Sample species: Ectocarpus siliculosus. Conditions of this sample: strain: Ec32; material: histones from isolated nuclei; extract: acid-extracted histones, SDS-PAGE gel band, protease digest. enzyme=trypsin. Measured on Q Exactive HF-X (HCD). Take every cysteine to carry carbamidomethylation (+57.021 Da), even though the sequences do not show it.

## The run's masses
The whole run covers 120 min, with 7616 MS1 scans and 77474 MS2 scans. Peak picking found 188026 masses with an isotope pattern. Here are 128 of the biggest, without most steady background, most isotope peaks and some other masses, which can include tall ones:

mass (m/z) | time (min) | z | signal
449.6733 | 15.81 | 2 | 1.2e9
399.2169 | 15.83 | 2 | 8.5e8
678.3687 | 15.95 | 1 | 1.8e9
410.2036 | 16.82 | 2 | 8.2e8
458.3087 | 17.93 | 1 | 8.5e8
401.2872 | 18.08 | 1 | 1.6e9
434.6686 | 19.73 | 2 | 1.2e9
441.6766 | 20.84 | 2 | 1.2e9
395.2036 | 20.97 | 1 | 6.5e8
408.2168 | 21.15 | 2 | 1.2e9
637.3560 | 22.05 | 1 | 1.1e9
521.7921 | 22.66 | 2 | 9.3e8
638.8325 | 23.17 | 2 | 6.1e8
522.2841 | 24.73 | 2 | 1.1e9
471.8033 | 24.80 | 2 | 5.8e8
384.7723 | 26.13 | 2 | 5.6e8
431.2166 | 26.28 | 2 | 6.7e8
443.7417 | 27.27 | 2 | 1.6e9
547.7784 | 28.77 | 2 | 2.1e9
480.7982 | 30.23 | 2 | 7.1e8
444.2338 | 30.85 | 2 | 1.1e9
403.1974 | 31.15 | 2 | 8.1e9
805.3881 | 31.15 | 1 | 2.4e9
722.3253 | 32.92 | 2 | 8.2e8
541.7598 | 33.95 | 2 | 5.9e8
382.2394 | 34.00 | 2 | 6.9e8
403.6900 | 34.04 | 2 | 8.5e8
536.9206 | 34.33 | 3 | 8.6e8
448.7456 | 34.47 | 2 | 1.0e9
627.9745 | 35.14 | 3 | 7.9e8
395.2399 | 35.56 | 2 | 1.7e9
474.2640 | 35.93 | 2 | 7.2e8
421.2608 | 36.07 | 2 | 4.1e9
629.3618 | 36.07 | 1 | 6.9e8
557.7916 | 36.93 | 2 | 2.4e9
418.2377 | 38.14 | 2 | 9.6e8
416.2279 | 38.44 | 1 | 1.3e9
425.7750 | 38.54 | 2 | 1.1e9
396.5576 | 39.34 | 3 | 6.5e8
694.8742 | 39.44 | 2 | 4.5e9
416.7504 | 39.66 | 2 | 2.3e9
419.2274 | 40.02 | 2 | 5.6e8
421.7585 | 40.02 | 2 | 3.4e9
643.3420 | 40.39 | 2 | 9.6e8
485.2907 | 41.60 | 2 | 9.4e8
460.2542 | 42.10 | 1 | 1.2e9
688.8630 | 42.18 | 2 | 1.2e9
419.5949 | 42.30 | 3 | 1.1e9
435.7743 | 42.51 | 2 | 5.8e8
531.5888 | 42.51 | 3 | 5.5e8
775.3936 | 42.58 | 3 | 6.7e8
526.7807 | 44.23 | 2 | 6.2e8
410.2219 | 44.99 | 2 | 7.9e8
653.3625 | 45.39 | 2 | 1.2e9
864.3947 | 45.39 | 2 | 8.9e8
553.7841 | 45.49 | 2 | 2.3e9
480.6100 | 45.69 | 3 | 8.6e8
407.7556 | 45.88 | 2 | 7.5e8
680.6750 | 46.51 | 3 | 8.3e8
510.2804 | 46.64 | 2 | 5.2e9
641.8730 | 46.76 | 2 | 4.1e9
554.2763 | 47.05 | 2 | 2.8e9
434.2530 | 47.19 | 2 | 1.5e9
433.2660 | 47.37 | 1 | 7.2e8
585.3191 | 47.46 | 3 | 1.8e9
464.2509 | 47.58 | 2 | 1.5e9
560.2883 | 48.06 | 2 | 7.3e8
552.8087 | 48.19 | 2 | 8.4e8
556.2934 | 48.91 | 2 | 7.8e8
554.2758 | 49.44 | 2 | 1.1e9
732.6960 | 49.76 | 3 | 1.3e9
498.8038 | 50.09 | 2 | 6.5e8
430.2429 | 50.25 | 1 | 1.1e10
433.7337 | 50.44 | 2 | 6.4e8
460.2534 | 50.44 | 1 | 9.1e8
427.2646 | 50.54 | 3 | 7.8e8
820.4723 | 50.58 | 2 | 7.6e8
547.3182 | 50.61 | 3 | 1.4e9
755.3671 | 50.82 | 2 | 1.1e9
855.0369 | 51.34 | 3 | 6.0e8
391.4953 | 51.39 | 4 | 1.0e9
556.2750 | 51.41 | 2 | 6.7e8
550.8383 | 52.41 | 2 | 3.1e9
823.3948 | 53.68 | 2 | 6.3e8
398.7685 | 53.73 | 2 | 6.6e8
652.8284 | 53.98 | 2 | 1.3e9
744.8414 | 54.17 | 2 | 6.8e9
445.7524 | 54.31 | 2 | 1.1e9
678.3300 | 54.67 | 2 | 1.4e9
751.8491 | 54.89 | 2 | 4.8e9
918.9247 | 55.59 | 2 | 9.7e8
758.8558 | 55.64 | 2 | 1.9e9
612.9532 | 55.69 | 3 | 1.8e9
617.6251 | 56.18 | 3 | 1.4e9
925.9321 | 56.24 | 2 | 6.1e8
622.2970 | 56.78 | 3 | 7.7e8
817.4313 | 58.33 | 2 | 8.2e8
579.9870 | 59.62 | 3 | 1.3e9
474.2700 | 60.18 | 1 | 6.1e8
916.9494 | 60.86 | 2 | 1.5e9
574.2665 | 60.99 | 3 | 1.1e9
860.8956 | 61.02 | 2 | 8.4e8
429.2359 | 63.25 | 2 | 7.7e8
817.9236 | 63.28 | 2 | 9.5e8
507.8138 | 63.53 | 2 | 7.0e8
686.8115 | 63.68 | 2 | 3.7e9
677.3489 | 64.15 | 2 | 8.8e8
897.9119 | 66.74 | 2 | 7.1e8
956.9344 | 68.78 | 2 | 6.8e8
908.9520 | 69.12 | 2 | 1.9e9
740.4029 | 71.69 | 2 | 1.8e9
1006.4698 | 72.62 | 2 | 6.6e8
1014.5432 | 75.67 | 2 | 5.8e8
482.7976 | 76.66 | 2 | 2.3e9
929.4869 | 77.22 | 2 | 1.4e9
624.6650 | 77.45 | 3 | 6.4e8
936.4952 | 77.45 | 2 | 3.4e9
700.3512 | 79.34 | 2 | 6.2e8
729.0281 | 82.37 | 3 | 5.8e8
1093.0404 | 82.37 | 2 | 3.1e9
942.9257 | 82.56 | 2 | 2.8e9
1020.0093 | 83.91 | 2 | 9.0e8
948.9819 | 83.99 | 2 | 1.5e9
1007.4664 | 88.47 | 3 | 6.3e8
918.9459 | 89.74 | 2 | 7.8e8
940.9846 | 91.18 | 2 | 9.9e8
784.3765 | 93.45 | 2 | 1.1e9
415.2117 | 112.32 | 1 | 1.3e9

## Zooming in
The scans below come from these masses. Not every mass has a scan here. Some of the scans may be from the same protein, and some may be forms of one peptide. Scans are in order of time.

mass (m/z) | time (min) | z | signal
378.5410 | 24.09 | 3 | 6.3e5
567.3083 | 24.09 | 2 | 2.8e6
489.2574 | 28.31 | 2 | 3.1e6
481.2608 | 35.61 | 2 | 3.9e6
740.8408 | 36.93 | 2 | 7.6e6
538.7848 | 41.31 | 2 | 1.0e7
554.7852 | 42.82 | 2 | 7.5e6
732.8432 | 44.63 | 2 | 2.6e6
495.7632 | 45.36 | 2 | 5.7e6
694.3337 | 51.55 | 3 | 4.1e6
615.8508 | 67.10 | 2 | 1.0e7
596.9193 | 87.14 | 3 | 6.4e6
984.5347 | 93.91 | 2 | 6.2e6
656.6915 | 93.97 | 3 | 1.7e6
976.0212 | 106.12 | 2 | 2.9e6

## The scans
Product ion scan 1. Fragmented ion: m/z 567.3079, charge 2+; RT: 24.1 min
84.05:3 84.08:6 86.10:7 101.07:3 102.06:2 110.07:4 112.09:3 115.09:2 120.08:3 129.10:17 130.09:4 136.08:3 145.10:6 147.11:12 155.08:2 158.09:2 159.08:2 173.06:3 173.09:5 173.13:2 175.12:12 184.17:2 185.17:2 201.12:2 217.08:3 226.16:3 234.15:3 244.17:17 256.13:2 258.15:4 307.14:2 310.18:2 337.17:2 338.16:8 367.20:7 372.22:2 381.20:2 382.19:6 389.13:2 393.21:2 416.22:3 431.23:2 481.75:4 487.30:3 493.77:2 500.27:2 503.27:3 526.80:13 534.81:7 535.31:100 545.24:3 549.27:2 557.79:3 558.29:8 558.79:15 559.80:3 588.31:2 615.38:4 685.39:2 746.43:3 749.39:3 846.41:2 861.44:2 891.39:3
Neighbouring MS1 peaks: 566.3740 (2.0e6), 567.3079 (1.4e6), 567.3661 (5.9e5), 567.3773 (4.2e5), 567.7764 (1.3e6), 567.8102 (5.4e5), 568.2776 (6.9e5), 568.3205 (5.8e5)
Ion assignments:
ion	m/z
y1 +R	175.12
y4 +AQI	487.30
b7	846.41
y1-NH3	158.09
b4-H2O	500.27
parent-CH4SO++	535.31
parent-NH3++	558.79
imm E-H2O	84.05
imm L/I	86.10
imm Q	101.07
imm E	102.06
imm R-NH3	112.09
Assignment: RLM(+15.99)TEAQIR
ID confidence: 0.90
Could also be: none in contention
Source protein: oligopeptidase A (Prd1, D8LIZ2)
Looks chimeric with: GDTDMGSKVPK (2+, m/z 567.78): y1 147.11, b2 173.06, y2 244.17, b4 389.13, y6 615.38, y7 746.43, b9 891.39

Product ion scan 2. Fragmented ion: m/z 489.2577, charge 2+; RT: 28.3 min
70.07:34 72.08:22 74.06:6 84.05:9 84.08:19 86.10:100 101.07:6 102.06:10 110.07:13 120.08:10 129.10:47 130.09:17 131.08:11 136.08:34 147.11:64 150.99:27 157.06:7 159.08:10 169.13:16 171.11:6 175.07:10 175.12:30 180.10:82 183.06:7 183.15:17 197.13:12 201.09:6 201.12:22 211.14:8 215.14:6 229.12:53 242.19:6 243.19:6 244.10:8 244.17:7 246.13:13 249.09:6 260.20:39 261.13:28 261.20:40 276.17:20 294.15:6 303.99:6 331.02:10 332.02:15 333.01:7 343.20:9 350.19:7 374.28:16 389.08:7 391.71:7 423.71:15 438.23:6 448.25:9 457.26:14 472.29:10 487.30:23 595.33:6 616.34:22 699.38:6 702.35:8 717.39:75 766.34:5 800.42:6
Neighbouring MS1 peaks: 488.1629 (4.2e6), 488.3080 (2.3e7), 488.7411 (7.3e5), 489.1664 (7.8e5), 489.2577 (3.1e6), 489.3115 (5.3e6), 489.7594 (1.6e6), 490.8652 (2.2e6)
Ion assignments:
ion	m/z
y1 +R	175.12
y4 +AQI	487.30
y5 +E	616.34
y6 +T	717.39
b2 +LM(+15.99)	261.13
y6-H2O	699.38
y6-H2O++	350.19
y7-CH4SO	800.42
y7-H2O++	423.71
b2-CH4SO	197.13
parent-CH4SO++	457.26
imm T	74.06
imm E-H2O	84.05
imm L/I	86.10
imm Q	101.07
imm E	102.06
Assignment: LM(+15.99)TEAQIR
ID confidence: 0.99
Could also be: none in contention
Source protein: oligopeptidase A (Prd1, D8LIZ2)

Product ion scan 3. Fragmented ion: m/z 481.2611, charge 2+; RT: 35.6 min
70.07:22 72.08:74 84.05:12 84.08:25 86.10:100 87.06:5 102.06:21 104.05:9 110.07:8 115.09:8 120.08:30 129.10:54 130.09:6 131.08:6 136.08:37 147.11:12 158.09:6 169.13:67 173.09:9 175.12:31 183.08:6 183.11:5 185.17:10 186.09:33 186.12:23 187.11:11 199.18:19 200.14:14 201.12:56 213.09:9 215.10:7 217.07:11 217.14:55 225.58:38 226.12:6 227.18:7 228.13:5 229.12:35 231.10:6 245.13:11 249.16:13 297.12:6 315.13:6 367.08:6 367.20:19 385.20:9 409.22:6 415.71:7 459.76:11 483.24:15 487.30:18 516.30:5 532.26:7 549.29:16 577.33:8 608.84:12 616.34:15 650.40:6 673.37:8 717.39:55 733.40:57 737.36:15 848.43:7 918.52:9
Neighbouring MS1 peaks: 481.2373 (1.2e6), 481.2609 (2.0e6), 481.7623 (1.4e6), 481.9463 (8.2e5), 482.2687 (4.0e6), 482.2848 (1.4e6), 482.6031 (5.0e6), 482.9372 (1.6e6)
Against scan 2, this peptide measures about 15.99 Da lighter. Recurring here: scan 2's y1, y4, y5 and y6. Shifted by that mass: scan 2's b2 to 245.13.
Ion assignments:
ion	m/z
y1 +R	175.12
y4 +AQI	487.30
y5 +E	616.34
y6 +T	717.39
y7 +M	848.43
b2 +LM	245.13
y1-NH3	158.09
y7-H2O++	415.71
a2	217.14
imm E-H2O	84.05
imm L/I	86.10
imm E	102.06
imm M	104.05
Assignment: LMTEAQIR
ID confidence: 0.99
Could also be: none in contention
Source protein: oligopeptidase A (Prd1, D8LIZ2)

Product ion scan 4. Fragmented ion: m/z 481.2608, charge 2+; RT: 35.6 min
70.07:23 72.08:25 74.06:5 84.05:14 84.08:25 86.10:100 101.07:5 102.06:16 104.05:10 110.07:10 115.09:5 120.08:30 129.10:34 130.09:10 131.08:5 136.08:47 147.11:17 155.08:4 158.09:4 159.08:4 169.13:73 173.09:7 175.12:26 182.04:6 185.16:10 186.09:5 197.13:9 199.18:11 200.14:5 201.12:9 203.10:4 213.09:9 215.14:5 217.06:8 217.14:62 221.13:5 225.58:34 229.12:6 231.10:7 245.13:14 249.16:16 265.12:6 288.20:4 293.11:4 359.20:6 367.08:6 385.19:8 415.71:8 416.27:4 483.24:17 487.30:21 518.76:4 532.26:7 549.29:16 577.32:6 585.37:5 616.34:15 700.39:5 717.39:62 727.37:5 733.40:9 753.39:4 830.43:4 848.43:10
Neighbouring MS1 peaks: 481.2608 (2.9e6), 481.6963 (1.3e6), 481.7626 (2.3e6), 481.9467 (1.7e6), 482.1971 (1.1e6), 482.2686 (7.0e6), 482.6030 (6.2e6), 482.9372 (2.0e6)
Same precursor as scan 3 and at about the same time. The peaks in common include that scan's b2, y1, y4, y5, y6 and y7.
Ion assignments:
ion	m/z
y1 +R	175.12
y2 +I	288.20
y4 +AQ	487.30
y5 +E	616.34
y6 +T	717.39
y6++	359.20
y7 +M	848.43
b2 +LM	245.13
y1-NH3	158.09
y7-H2O++	415.71
a2	217.14
imm T	74.06
imm E-H2O	84.05
imm L/I	86.10
imm Q	101.07
imm E	102.06
imm M	104.05
Assignment: LMTEAQIR
ID confidence: 0.99
Could also be: none in contention
Source protein: oligopeptidase A (Prd1, D8LIZ2)

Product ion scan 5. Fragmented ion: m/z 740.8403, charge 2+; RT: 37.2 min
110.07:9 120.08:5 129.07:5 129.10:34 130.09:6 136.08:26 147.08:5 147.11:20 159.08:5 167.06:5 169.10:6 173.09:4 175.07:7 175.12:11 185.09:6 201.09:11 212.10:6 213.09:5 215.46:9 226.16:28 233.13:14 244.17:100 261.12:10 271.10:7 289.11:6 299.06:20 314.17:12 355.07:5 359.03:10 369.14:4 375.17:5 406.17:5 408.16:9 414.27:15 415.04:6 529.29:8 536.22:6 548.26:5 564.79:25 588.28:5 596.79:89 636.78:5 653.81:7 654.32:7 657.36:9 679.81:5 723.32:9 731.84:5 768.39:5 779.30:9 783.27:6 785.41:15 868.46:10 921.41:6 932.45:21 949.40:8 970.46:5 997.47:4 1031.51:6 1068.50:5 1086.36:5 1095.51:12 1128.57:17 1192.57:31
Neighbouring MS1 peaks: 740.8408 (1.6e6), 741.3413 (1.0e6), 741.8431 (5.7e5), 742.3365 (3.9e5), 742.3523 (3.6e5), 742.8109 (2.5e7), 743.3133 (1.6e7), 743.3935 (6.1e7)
Ion assignments:
ion	m/z
y1 +K	147.11
y2 +P	244.17
y4 +GL	414.27
y5 +D	529.29
y6 +Q	657.36
y7 +Q	785.41
y8 +M(+15.99)	932.45
y9 +Y	1095.51
y9++	548.26
y10 +P	1192.57
y10++	596.79
y11++ +N	653.81
b2 +SS	175.07
b3 +N	289.11
y1-H2O	129.10
y1-NH3	130.09
y2-H2O	226.16
y7-NH3	768.39
y8-CH4SO	868.46
y9-CH4SO	1031.51
y10-CH4SO	1128.57
y10-CH4SO++	564.79
y10-NH3++	588.28
b3-H2O	271.10
b4-NH3	369.14
a2	147.08
internal-NP	212.10
internal-PY-CO	233.13
internal-PY	261.12
internal-NPY	375.17
internal-PYM(+15.99)Q	536.22
internal-PYM(+15.99)QQD	779.30
imm Y	136.08
Assignment: SSNPYM(+15.99)QQDGLPK
ID confidence: 0.99
Could also be: none in contention
Source protein: oligopeptidase A (Prd1, D8LIZ2)

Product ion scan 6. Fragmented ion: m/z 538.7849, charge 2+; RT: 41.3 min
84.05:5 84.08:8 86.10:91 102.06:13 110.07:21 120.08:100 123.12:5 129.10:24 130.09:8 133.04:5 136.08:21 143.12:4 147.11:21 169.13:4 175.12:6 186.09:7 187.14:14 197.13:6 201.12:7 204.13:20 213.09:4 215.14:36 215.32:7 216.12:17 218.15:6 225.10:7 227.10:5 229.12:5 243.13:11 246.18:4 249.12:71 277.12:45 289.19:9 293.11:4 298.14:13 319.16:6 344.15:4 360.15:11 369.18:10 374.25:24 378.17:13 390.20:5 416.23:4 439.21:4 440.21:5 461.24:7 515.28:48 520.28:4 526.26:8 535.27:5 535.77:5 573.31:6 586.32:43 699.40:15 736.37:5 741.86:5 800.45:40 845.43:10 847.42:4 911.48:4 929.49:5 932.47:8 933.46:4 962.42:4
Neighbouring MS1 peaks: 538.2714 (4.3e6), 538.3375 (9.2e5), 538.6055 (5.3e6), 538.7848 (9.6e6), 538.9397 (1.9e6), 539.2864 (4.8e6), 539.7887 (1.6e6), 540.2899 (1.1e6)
Ion assignments:
ion	m/z
y1 +K	147.11
y2 +A	218.15
y3 +A	289.19
y5 +PE	515.28
y6 +A	586.32
y7 +I	699.40
y8 +T	800.45
y9 +E	929.49
b2 +FE	277.12
b3 +T	378.17
y1-H2O	129.10
y1-NH3	130.09
y2-NH3	201.12
y9-H2O	911.48
b3-H2O	360.15
a2	249.12
internal-TI-CO	187.14
internal-TI-H2O	197.13
internal-TI	215.14
internal-PE	227.10
internal-APE	298.14
internal-APEA	369.18
imm E-H2O	84.05
imm K-NH3	84.08
imm L/I	86.10
imm E	102.06
imm F	120.08
Assignment: FETIAPEAAK
ID confidence: 0.99
Could also be: none in contention
Source protein: oligopeptidase A (Prd1, D8LIZ2)
Looks chimeric with: LEGMIHSPTSVAADGK (3+, m/z 538.27): y2 204.13, b2 243.13, y3 319.16, y4 390.20, y5 461.24, y9 845.43, y10 932.47

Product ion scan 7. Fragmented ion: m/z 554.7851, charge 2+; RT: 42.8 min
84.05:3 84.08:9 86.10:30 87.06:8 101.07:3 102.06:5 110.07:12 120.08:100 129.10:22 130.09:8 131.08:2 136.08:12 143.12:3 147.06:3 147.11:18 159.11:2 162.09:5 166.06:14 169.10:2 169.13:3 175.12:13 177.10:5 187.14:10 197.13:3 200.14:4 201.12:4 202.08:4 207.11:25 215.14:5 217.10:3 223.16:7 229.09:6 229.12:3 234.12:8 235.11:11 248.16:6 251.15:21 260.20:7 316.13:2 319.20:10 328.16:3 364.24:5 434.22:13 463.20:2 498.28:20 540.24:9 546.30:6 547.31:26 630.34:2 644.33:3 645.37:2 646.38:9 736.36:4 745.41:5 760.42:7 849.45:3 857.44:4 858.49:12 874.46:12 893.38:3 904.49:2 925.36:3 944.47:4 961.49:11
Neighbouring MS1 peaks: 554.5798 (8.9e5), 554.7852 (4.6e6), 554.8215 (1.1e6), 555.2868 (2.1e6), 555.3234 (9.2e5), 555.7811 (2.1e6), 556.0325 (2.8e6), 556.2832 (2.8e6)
Ion assignments:
ion	m/z
y1 +K	147.11
y2 +T	248.16
y3 +A	319.20
y4 +D	434.22
y5 +L	547.31
y6 +V	646.38
y7 +N	760.42
y8 +N	874.46
y9 +S	961.49
b2 +FS	235.11
b4 +NN	463.20
y1-H2O	129.10
y1-NH3	130.09
y8-NH3	857.44
y9-NH3	944.47
b2-H2O	217.10
a2	207.11
internal-LD-CO	201.12
internal-SN	202.08
internal-NN	229.09
internal-LD	229.12
internal-SNN	316.13
imm K-NH3	84.08
imm L/I	86.10
imm N	87.06
imm F	120.08
Assignment: FSNNVLDATK
ID confidence: 0.99
Could also be: none in contention
Source protein: oligopeptidase A (Prd1, D8LIZ2)
Looks chimeric with: IHLEQVELK (2+, m/z 554.82): b2 251.15, y2 260.20, b3 364.24, y6 745.41, b7 849.45, y7 858.49

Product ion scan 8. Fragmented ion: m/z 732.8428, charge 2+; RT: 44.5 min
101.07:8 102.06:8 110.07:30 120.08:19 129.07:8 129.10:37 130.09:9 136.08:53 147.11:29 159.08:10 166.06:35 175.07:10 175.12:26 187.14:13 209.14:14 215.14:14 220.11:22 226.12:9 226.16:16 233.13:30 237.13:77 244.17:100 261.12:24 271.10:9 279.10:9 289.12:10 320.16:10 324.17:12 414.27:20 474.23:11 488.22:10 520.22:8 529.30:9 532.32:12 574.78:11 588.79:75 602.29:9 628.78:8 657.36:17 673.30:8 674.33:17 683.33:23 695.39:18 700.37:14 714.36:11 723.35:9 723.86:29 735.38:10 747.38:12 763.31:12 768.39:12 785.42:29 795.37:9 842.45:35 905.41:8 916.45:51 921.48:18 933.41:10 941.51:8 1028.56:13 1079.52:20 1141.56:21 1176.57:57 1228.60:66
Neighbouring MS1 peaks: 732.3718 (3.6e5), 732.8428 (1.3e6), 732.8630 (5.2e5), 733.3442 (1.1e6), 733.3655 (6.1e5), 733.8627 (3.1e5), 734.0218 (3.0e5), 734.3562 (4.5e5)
Relative to scan 5, the neutral mass is about 15.99 Da lighter. Recurring here: that scan's b2, b3, y1, y2, y4, y5, y6 and y7. Moved by the same mass, divided by the ion's charge: scan 5's y8 to 916.45, y9 to 1079.52, y10 to 1176.57, y10++ to 588.79.
Ion assignments:
ion	m/z
y1 +K	147.11
y2 +P	244.17
y4 +GL	414.27
y5 +D	529.30
y6 +Q	657.36
y7 +Q	785.42
y8 +M	916.45
y9 +Y	1079.52
y10 +P	1176.57
y10++	588.79
b2 +SS	175.07
b3 +N	289.12
y1-H2O	129.10
y1-NH3	130.09
y2-H2O	226.16
y7-NH3	768.39
b3-H2O	271.10
internal-PYMQ	520.22
internal-PYMQQD	763.31
imm Q	101.07
imm Y	136.08
Assignment: SSNPYMQQDGLPK
ID confidence: 0.99
Could also be: none in contention
Source protein: oligopeptidase A (Prd1, D8LIZ2)

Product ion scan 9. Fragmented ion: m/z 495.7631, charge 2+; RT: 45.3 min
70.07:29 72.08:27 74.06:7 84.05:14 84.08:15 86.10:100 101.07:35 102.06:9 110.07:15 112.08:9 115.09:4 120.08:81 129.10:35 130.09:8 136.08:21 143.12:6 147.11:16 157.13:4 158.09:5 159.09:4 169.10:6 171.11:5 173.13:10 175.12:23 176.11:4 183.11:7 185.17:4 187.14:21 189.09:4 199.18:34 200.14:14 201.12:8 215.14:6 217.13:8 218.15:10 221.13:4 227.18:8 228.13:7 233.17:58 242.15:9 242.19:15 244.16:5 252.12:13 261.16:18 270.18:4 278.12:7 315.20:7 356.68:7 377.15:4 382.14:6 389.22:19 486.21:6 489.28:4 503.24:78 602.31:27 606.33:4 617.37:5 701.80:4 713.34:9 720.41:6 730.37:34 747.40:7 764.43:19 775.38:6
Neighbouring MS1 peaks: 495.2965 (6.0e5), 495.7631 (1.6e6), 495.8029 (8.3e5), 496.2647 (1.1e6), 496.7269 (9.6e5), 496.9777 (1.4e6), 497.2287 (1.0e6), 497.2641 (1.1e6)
Ion assignments:
ion	m/z
y1 +R	175.12
y4 +PAC	503.24
y4++	252.12
y5 +V	602.31
y6 +Q	730.37
b2 +FL	261.16
b3 +Q	389.22
y1-NH3	158.09
y6-NH3	713.34
a2	233.17
internal-PA	169.10
internal-QV-CO	200.14
internal-QV	228.13
internal-LQ	242.15
imm P	70.07
imm V	72.08
imm Q-NH3	84.05
imm L/I	86.10
imm Q	101.07
imm F	120.08
Assignment: FLQVPACR
ID confidence: 0.55
Could also be: none in contention
Source protein: oligopeptidase A (Prd1, D8LIZ2), if the peptide is right

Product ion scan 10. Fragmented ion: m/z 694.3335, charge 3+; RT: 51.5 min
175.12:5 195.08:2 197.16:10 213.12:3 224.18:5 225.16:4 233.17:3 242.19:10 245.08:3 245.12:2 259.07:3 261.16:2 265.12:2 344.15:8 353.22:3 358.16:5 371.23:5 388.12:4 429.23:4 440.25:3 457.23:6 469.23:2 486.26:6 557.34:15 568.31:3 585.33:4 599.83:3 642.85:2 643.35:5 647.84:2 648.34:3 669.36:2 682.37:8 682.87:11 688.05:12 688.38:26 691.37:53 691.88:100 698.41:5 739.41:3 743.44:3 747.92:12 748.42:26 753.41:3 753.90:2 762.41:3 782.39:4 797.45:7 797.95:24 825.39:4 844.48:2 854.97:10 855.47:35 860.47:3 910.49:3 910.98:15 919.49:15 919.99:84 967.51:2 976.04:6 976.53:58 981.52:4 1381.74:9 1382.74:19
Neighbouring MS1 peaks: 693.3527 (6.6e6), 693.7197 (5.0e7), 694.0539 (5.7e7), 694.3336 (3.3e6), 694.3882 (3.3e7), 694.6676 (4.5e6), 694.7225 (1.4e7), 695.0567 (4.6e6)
Ion assignments:
ion	m/z
y2 +NK	261.16
y15++	782.39
b2-NH3	259.07
b3-NH3	388.12
Assignment: QM(+15.99)ELGGVGLEGEAKEEFNK
ID confidence: 0.60
Could also be: none in contention
Source protein: oligopeptidase A (Prd1, D8LIZ2), if the peptide is right

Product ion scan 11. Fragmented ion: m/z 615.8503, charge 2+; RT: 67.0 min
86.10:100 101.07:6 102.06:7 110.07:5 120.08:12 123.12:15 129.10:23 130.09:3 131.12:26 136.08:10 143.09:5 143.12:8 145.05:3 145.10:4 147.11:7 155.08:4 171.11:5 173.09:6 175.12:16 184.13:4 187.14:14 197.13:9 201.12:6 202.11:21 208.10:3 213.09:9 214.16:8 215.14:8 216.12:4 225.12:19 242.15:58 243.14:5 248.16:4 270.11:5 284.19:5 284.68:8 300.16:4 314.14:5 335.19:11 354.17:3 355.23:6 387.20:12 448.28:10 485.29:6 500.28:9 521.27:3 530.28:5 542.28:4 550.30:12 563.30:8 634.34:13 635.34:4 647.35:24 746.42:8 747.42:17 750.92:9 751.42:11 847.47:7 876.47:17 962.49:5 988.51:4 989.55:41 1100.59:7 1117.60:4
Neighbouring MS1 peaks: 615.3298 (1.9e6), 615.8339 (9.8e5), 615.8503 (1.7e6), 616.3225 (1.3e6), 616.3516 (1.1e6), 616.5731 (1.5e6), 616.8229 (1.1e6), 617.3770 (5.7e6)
Ion assignments:
ion	m/z
y1 +K	147.11
y2 +T	248.16
y3 +S	335.19
y4 +L	448.28
y5 +D	563.30
y6 +A	634.34
y7 +L	747.42
y8 +E	876.47
y9 +L	989.55
y10 +Q	1117.60
b2 +IQ	242.15
b3 +L	355.23
y1-H2O	129.10
y1-NH3	130.09
y10-NH3	1100.59
y10-H2O++	550.30
b2-NH3	225.12
a2	214.16
internal-LS	201.12
internal-LE-CO	215.14
internal-LE	243.14
internal-LAD	300.16
imm L/I	86.10
imm Q	101.07
imm E	102.06
Assignment: IQLELADLSTK
ID confidence: 0.99
Could also be: none in contention
Source protein: oligopeptidase A (Prd1, D8LIZ2)

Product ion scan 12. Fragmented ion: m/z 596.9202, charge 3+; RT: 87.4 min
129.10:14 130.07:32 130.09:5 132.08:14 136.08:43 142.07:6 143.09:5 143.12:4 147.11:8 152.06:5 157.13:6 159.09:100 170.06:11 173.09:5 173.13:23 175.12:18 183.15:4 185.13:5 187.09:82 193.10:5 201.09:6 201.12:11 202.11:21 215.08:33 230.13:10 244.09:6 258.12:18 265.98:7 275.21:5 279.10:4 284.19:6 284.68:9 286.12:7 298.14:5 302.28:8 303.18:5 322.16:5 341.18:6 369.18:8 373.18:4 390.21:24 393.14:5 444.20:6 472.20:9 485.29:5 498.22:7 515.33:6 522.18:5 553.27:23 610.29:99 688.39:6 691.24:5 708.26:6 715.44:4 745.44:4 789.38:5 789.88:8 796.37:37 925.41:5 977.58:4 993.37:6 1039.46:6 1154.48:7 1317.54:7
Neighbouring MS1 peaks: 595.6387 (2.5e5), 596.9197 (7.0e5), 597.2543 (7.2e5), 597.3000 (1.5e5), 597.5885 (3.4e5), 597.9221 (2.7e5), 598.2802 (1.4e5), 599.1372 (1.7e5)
Ion assignments: no assignments
Assignment: unidentified

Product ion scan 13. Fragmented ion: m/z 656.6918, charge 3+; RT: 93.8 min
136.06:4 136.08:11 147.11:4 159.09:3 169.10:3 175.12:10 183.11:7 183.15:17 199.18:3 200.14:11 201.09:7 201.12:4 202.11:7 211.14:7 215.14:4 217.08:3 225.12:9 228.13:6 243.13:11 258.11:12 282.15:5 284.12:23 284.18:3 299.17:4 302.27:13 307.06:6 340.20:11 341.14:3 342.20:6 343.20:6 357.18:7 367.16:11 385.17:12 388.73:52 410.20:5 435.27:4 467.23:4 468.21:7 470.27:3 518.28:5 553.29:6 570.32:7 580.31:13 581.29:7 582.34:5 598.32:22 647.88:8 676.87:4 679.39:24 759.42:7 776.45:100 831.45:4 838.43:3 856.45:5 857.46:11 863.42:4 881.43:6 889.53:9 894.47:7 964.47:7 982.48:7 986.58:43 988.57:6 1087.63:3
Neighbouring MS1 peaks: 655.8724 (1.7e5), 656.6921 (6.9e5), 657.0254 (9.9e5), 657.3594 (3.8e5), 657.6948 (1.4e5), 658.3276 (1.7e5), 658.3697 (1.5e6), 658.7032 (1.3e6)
Ion assignments:
ion	m/z
y1 +R	175.12
y3 +FL	435.27
y4 +F	582.34
y5 +P	679.39
y5++	340.20
y6 +P	776.45
y6++	388.73
y7 +L	889.53
y8 +P	986.58
y9 +T	1087.63
b2 +QV	228.13
b3 +A	299.17
b6 +EGL	598.32
b9 +PAD	881.43
b10 +T	982.48
y6-NH3	759.42
y12-H2O++	676.87
b3-NH3	282.15
b4-H2O	410.20
b5-H2O	467.23
b5-NH3	468.21
b6-H2O	580.31
b6-NH3	581.29
b9-H2O	863.42
b10-H2O	964.47
a2	200.14
a6	570.32
internal-PA	169.10
internal-LP-CO	183.15
internal-AE	201.09
internal-LP	211.14
internal-DT	217.08
internal-AEG	258.11
internal-PAD	284.12
internal-VAEG	357.18
internal-PADT	385.17
Assignment: QVAEGLPADTPLPPFFLR
ID confidence: 0.99
Could also be: none in contention
Source protein: oligopeptidase A (Prd1, D8LIZ2)

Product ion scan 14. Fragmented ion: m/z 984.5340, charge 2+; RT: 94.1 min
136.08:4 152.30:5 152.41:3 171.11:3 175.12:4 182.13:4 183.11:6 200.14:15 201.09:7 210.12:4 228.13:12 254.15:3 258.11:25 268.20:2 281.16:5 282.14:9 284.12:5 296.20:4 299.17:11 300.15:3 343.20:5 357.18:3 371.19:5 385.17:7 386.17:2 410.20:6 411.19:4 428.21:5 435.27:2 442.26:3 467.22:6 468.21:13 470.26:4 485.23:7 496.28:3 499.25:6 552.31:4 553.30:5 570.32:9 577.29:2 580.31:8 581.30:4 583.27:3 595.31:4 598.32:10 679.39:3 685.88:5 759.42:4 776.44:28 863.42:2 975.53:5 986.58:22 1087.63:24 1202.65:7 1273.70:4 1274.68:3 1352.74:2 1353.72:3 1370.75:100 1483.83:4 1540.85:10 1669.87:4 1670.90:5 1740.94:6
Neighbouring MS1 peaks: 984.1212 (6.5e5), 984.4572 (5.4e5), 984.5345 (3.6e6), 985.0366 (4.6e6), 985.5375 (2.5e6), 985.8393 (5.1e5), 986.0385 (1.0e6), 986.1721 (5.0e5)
The same neutral mass as scan 13, in a different charge state and at about the same time. The peaks in common include that scan's b3, b6, y1, y3, y5, y6, y8 and y9.
Ion assignments:
ion	m/z
y1 +R	175.12
y3 +FL	435.27
y5 +PF	679.39
y6 +P	776.44
y8 +PL	986.58
y9 +T	1087.63
y10 +D	1202.65
y11 +A	1273.70
y12 +P	1370.75
y12++	685.88
y13 +L	1483.83
y14 +G	1540.85
y15 +E	1669.87
y16 +A	1740.94
b2 +QV	228.13
b3 +A	299.17
b4 +E	428.21
b5 +G	485.23
b6 +L	598.32
y6-NH3	759.42
y12-H2O	1352.74
y12-NH3	1353.72
b2-H2O	210.12
b3-H2O	281.16
b3-NH3	282.14
b4-H2O	410.20
b4-NH3	411.19
b5-H2O	467.22
b5-NH3	468.21
b6-H2O	580.31
b6-NH3	581.30
b9-H2O	863.42
a2	200.14
a6	570.32
parent-H2O++	975.53
internal-VA	171.11
internal-AE	201.09
internal-AEG	258.11
internal-PAD	284.12
internal-VAEG	357.18
internal-AEGL	371.19
internal-PADT	385.17
internal-PLPPF	552.31
internal-PADTPL	595.31
Assignment: QVAEGLPADTPLPPFFLR
ID confidence: 0.99
Could also be: none in contention
Source protein: oligopeptidase A (Prd1, D8LIZ2)

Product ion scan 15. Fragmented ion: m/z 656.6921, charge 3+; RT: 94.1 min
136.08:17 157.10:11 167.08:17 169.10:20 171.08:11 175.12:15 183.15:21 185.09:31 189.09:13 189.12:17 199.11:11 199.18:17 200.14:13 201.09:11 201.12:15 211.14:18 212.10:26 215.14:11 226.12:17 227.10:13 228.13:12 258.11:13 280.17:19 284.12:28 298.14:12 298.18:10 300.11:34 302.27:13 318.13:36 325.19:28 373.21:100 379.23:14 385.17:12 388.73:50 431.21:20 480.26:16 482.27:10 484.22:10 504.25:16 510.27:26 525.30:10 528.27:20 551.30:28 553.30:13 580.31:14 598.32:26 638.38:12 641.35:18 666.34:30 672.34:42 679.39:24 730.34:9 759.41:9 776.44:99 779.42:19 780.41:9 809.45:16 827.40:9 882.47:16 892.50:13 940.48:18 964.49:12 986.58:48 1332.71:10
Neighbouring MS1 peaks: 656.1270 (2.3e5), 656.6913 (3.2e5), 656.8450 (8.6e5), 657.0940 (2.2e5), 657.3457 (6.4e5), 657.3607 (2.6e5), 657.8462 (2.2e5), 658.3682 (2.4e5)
The same precursor as scan 13 and at about the same time. Recurring here: scan 13's b2, b6, y1, y5, y6, y6++ and y8.
Ion assignments:
ion	m/z
y1 +R	175.12
y5	679.39
y6 +P	776.44
y6++	388.73
y8 +PL	986.58
b2 +QV	228.13
b6	598.32
y6-NH3	759.41
b6-H2O	580.31
a2	200.14
internal-AEG	258.11
internal-PAD	284.12
internal-PADT	385.17
Assignment: QVAEGLPADTPLPPFFLR
ID confidence: 0.90
Could also be: none in contention
Source protein: oligopeptidase A (Prd1, D8LIZ2)
Looks chimeric with: TSELPLPAMPSLG (2+, m/z 656.84): b2 189.09, y2 189.12, b3 318.13, y4 373.21, b4 431.21, y5 504.25, b5 528.27, b6 641.35, y7 672.34, y9 882.47, b9 940.48

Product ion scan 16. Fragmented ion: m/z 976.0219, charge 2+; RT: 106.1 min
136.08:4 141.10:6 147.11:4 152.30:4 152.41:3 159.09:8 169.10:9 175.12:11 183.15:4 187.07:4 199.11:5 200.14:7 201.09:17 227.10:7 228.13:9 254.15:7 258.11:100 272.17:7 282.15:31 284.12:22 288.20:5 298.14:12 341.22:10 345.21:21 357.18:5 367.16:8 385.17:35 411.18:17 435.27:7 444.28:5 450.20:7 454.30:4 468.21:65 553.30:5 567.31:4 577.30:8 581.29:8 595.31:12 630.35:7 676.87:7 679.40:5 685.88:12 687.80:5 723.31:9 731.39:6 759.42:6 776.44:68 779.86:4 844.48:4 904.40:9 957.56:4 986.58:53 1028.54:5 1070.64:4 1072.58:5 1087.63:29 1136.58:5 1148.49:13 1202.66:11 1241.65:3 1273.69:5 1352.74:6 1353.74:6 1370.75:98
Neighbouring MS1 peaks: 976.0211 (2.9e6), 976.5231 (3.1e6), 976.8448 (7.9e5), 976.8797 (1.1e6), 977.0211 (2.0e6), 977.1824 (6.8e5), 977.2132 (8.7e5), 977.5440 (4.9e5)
Compared with scan 14, this peptide measures about 17.02 Da lighter. The peaks in common include scan 14's y5, y6, y8, y9, y10, y11, y12 and y12++. Moved by the same mass: scan 14's b3 to 282.15, b4 to 411.18, b5 to 468.21, b6 to 581.29.
Ion assignments:
ion	m/z
y1 +R	175.12
y2 +L	288.20
y3 +F	435.27
y5 +PF	679.40
y6 +P	776.44
y8 +PL	986.58
y9 +T	1087.63
y10 +D	1202.66
y11 +A	1273.69
y12 +P	1370.75
y12++	685.88
b3 +(-17.03)-QVA	282.15
b4 +E	411.18
b5 +G	468.21
b6 +L	581.29
y6-NH3	759.42
y12-H2O	1352.74
y12-H2O++	676.87
b5-H2O	450.20
a3	254.15
a6	553.30
internal-PA-CO	141.10
internal-PA	169.10
internal-EG	187.07
internal-TP	199.11
internal-AE	201.09
internal-AEG	258.11
internal-PAD	284.12
internal-VAEG	357.18
internal-PADT	385.17
internal-PADTPL	595.31
y12-H2O isotope	1353.74
Assignment: (-17.03)-QVAEGLPADTPLPPFFLR
ID confidence: 0.99
Could also be: none in contention
Source protein: oligopeptidase A (Prd1, D8LIZ2)

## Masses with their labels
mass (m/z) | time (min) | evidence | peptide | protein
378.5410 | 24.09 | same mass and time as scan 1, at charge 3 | RLM(+15.99)TEAQIR | Prd1
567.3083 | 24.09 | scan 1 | RLM(+15.99)TEAQIR | Prd1
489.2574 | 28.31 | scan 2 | LM(+15.99)TEAQIR | Prd1
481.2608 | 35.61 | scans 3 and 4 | LMTEAQIR | Prd1
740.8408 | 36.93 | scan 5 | SSNPYM(+15.99)QQDGLPK | Prd1
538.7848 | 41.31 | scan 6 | FETIAPEAAK | Prd1
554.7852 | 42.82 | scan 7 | FSNNVLDATK | Prd1
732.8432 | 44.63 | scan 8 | SSNPYMQQDGLPK | Prd1
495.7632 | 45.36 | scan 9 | FLQVPACR (uncertain) | Prd1, if the peptide is right
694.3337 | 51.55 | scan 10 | QM(+15.99)ELGGVGLEGEAKEEFNK (uncertain) | Prd1, if the peptide is right
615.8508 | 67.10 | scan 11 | IQLELADLSTK | Prd1
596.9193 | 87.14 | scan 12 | not assigned | -
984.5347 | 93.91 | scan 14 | QVAEGLPADTPLPPFFLR | Prd1
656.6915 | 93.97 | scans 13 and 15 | QVAEGLPADTPLPPFFLR | Prd1
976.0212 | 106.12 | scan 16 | (-17.03)-QVAEGLPADTPLPPFFLR | Prd1

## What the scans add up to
- Scans 1, 2, 3, 4, 5, 6, 7, 8, 11, 13, 14, 15 and 16: 7 peptides of oligopeptidase A (Prd1, D8LIZ2). These scans cover residues 11-28, 51-73, 133-141 and 168-188 of its 606 residues. Scans 9 and 10 may belong here too.